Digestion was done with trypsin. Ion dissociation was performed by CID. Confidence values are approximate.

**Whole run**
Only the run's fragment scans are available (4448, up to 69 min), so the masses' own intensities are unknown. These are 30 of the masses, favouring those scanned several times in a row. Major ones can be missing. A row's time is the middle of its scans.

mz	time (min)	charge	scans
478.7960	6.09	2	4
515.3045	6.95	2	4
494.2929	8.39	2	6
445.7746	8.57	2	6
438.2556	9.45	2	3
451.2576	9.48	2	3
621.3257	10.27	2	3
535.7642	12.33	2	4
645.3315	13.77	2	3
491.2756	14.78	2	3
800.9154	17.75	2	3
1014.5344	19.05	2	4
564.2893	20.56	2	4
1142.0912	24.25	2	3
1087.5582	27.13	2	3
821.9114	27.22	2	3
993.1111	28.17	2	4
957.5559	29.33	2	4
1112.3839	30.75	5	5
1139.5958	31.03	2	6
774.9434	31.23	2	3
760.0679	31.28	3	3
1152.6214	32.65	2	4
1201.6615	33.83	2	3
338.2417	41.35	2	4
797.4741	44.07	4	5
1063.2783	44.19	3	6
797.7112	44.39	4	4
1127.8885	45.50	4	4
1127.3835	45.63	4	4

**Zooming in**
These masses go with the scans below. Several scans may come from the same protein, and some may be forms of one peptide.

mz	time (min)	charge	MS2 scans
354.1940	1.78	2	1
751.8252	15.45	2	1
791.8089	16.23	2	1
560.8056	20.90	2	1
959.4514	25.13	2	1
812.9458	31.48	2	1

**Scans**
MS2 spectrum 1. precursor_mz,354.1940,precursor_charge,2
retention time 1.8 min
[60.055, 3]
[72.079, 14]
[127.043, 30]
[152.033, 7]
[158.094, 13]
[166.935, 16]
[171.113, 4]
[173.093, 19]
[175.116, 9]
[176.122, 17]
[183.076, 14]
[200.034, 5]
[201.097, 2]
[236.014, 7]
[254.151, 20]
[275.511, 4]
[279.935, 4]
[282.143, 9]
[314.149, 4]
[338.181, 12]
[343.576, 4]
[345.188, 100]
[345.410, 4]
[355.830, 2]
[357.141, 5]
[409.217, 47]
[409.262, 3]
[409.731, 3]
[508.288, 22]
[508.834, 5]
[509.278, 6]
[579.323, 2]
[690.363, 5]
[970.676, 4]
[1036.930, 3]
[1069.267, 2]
Peptide: GAAVAYR
ID confidence: 0.99
Fragment annotation:
175.116,y1
338.181,y2
409.217,y3
508.288,y4
579.323,y5
158.094,y1-NH3
345.188,p-H2O++
171.113,int. AV
72.079,V immonium

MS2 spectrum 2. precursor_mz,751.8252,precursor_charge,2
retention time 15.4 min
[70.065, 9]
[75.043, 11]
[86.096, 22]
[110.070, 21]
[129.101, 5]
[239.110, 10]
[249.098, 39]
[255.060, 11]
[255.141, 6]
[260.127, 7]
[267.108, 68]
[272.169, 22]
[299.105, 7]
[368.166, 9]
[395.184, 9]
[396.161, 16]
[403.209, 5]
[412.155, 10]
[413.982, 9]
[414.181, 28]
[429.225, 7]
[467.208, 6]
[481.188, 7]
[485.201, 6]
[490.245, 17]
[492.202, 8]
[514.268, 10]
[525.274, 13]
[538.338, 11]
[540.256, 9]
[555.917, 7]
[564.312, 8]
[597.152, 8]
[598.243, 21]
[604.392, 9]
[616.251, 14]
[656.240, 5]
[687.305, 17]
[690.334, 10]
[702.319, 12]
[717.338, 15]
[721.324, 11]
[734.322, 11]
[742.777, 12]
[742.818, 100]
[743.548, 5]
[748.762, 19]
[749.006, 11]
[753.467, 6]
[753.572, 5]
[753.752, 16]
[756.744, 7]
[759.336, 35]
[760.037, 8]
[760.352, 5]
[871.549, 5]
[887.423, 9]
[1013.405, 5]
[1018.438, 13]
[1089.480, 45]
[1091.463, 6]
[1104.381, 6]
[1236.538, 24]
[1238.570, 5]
Peptide: EHFAMQGPDSMPR
ID confidence: 0.99
Fragment annotation:
272.169,y2
403.209,y3
490.245,y4
702.319,y6
759.336,y7
1018.438,y9
1089.480,y10
1236.538,y11
687.305,y12++
267.108,b2
414.181,b3
616.251,b5
1013.405,b9
255.141,y2-NH3
249.098,b2-H2O
396.161,b3-H2O
467.208,b4-H2O
598.243,b5-H2O
239.110,a2
742.818,p-H2O++
70.065,P immonium
110.070,H immonium

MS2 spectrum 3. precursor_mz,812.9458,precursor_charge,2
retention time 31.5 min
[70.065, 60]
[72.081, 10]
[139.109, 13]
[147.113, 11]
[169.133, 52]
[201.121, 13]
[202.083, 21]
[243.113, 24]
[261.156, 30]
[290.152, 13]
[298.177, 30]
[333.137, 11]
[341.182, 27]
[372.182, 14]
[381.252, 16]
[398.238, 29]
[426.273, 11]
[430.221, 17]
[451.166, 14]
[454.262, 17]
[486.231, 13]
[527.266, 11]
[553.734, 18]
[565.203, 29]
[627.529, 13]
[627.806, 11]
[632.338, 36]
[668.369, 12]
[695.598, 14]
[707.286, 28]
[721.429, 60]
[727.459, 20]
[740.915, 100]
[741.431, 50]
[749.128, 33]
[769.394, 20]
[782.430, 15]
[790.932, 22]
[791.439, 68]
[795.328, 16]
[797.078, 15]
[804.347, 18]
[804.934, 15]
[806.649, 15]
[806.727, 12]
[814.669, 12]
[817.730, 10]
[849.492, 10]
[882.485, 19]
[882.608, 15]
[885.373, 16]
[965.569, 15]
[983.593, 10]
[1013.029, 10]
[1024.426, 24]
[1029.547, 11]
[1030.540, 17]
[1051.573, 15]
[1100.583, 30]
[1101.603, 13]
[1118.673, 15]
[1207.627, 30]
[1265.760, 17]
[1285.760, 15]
Peptide: [Carbamyl]-TPVLAAFLHGISNNK
ID confidence: 0.90
Fragment annotation:
147.113,y1
261.156,y2
632.338,y6
769.394,y7
882.485,y8
1029.547,y9
1100.583,y10
740.915,y14++
341.182,b3
454.262,b4
426.273,a4
290.152,int. AAF
381.252,int. PVLA
70.065,P immonium
72.081,V immonium

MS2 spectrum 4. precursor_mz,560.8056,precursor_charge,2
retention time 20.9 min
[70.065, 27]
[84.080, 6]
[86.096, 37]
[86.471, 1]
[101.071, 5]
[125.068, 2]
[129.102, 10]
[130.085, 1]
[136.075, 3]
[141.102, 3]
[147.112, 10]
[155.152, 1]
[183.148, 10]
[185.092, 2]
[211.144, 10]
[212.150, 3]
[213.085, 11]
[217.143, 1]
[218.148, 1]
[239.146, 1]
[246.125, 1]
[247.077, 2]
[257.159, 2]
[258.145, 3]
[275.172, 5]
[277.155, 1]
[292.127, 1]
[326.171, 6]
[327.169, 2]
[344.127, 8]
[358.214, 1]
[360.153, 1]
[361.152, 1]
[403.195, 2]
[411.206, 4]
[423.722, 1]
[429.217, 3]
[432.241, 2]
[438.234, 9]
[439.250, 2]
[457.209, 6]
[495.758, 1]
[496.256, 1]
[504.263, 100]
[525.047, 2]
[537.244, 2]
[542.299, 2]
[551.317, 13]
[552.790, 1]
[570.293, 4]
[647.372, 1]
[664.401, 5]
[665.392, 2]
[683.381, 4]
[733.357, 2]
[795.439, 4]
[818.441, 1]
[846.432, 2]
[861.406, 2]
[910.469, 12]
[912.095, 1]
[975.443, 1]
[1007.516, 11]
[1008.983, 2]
Peptide: LPDMILYQK
ID confidence: 0.99
Fragment annotation:
147.112,y1
275.172,y2
438.234,y3
551.317,y4
664.401,y5
795.439,y6
910.469,y7
1007.516,y8
504.263,y8++
211.144,b2
326.171,b3
457.209,b4
570.293,b5
683.381,b6
846.432,b7
129.102,y1-H2O
130.085,y1-NH3
257.159,y2-H2O
258.145,y2-NH3
647.372,y5-NH3
495.758,y8-NH3++
183.148,a2
429.217,a4
542.299,a5
818.441,a7
185.092,int. PD-CO
213.085,int. PD
277.155,int. LY
292.127,int. YQ
344.127,int. PDM
358.214,int. MIL
733.357,int. PDMILY
70.065,P immonium
84.080,K-NH3 immonium
86.096,L/I immonium
101.071,Q immonium
136.075,Y immonium
212.150,b2 M+1
496.256,y8-NH3++ M+1

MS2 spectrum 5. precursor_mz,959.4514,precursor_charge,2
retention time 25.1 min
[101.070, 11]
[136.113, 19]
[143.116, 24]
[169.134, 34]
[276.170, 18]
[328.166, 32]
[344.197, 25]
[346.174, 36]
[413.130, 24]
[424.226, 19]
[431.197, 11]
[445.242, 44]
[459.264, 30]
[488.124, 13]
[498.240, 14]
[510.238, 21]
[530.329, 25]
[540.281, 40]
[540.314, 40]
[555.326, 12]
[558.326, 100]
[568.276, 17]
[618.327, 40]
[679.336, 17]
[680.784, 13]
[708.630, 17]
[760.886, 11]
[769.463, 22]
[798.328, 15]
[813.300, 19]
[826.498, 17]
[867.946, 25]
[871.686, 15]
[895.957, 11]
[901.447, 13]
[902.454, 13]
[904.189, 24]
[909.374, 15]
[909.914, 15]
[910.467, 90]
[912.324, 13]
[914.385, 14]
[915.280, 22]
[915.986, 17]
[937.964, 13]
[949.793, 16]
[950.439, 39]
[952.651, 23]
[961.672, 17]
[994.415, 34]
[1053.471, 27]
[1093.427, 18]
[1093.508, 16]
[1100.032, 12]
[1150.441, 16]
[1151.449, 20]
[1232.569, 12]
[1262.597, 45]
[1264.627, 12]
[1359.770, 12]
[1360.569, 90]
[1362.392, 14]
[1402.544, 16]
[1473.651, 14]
Peptide: VPFTLPLGPSSSS[Phospho]YETR
ID confidence: 0.40
Also possible: VPFTLPLGPSSS[Phospho]SYETR (confidence 0.20); VPFTLPLGPSS[Phospho]SSYETR (confidence 0.20); VPFTLPLGPS[Phospho]SSSYETR (confidence 0.15)
Fragment annotation, taking the likeliest candidate:
276.170,y2
568.276,y4
1093.427,y9
1150.441,y10
1360.569,y12
680.784,y12++
1473.651,y13
909.914,y16++
344.197,b3
445.242,b4
558.326,b5
1262.597,y12-H3PO4
540.314,b5-H2O
169.134,a2
530.329,a5
910.467,p-H3PO4++
950.439,p-H2O++
328.166,int. PFT-H2O
346.174,int. PFT
1151.449,y10 M+1

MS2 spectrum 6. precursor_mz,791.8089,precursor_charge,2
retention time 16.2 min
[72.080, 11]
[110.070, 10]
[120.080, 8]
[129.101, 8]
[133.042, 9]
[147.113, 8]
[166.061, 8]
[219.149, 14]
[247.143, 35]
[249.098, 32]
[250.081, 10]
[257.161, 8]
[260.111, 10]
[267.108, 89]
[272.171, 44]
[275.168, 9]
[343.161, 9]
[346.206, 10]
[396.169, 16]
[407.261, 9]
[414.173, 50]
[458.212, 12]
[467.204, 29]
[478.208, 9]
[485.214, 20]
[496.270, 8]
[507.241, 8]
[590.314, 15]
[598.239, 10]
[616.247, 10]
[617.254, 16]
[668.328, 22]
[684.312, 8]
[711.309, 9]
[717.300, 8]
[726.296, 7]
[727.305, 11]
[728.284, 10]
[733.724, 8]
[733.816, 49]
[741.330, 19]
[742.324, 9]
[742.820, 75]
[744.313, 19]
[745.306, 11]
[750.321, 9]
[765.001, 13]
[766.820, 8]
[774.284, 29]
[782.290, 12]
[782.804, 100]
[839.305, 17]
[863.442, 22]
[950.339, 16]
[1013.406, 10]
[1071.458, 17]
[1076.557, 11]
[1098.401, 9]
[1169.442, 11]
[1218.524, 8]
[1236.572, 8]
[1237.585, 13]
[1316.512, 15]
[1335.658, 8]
Against scan 2, this peptide measures about 79.97 Da heavier. The peaks in common include scan 2's b2, b3, b5, b9 and y2. Moved by the same mass: scan 2's y6 to 782.290, y7 to 839.305, y9 to 1098.401, y10 to 1169.442, y11 to 1316.512.
Peptide: EHFAMQGPDS[Phospho]MPR
ID confidence: 0.90
Fragment annotation:
272.171,y2
782.290,y6
839.305,y7
1098.401,y9
1169.442,y10
1316.512,y11
727.305,y12++
267.108,b2
414.173,b3
485.214,b4
616.247,b5
744.313,b6
1013.406,b9
684.312,y6-H3PO4
741.330,y7-H3PO4
950.339,y8-NH3
1071.458,y10-H3PO4
1218.524,y11-H3PO4
249.098,b2-H2O
396.169,b3-H2O
467.204,b4-H2O
598.239,b5-H2O
726.296,b6-H2O
742.820,p-H3PO4++
782.804,p-H2O++
478.208,int. FAMQ
110.070,H immonium
120.080,F immonium

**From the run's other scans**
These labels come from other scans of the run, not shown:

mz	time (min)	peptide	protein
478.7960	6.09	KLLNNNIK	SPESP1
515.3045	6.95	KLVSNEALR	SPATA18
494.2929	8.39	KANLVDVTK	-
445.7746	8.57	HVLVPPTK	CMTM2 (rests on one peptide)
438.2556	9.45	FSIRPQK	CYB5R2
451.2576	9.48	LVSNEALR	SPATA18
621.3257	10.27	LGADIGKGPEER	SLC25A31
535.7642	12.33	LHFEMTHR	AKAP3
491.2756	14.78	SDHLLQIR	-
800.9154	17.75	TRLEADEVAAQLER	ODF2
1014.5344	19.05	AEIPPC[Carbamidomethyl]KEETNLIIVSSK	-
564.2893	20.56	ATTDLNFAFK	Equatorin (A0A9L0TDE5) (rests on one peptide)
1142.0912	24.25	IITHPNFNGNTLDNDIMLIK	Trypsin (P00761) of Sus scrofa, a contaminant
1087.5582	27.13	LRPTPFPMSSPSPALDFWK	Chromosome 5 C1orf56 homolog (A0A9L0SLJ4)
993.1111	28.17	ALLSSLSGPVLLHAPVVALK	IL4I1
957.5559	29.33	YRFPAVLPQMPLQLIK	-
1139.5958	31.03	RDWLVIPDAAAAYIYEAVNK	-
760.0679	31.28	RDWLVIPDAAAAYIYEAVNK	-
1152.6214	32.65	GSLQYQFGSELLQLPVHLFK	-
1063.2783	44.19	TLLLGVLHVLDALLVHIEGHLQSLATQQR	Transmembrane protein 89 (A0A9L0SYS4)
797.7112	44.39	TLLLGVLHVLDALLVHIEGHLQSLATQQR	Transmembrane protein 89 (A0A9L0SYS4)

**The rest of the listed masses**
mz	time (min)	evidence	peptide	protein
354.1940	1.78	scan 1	GAAVAYR	-
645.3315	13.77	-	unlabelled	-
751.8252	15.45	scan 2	EHFAMQGPDSMPR	-
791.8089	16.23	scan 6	EHFAMQGPDS[Phospho]MPR	-
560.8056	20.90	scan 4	LPDMILYQK	-
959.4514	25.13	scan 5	VPFTLPLGPSSSS[Phospho]YETR (site uncertain)	-
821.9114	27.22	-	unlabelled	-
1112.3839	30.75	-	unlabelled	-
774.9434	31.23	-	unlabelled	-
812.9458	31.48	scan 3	[Carbamyl]-TPVLAAFLHGISNNK	-
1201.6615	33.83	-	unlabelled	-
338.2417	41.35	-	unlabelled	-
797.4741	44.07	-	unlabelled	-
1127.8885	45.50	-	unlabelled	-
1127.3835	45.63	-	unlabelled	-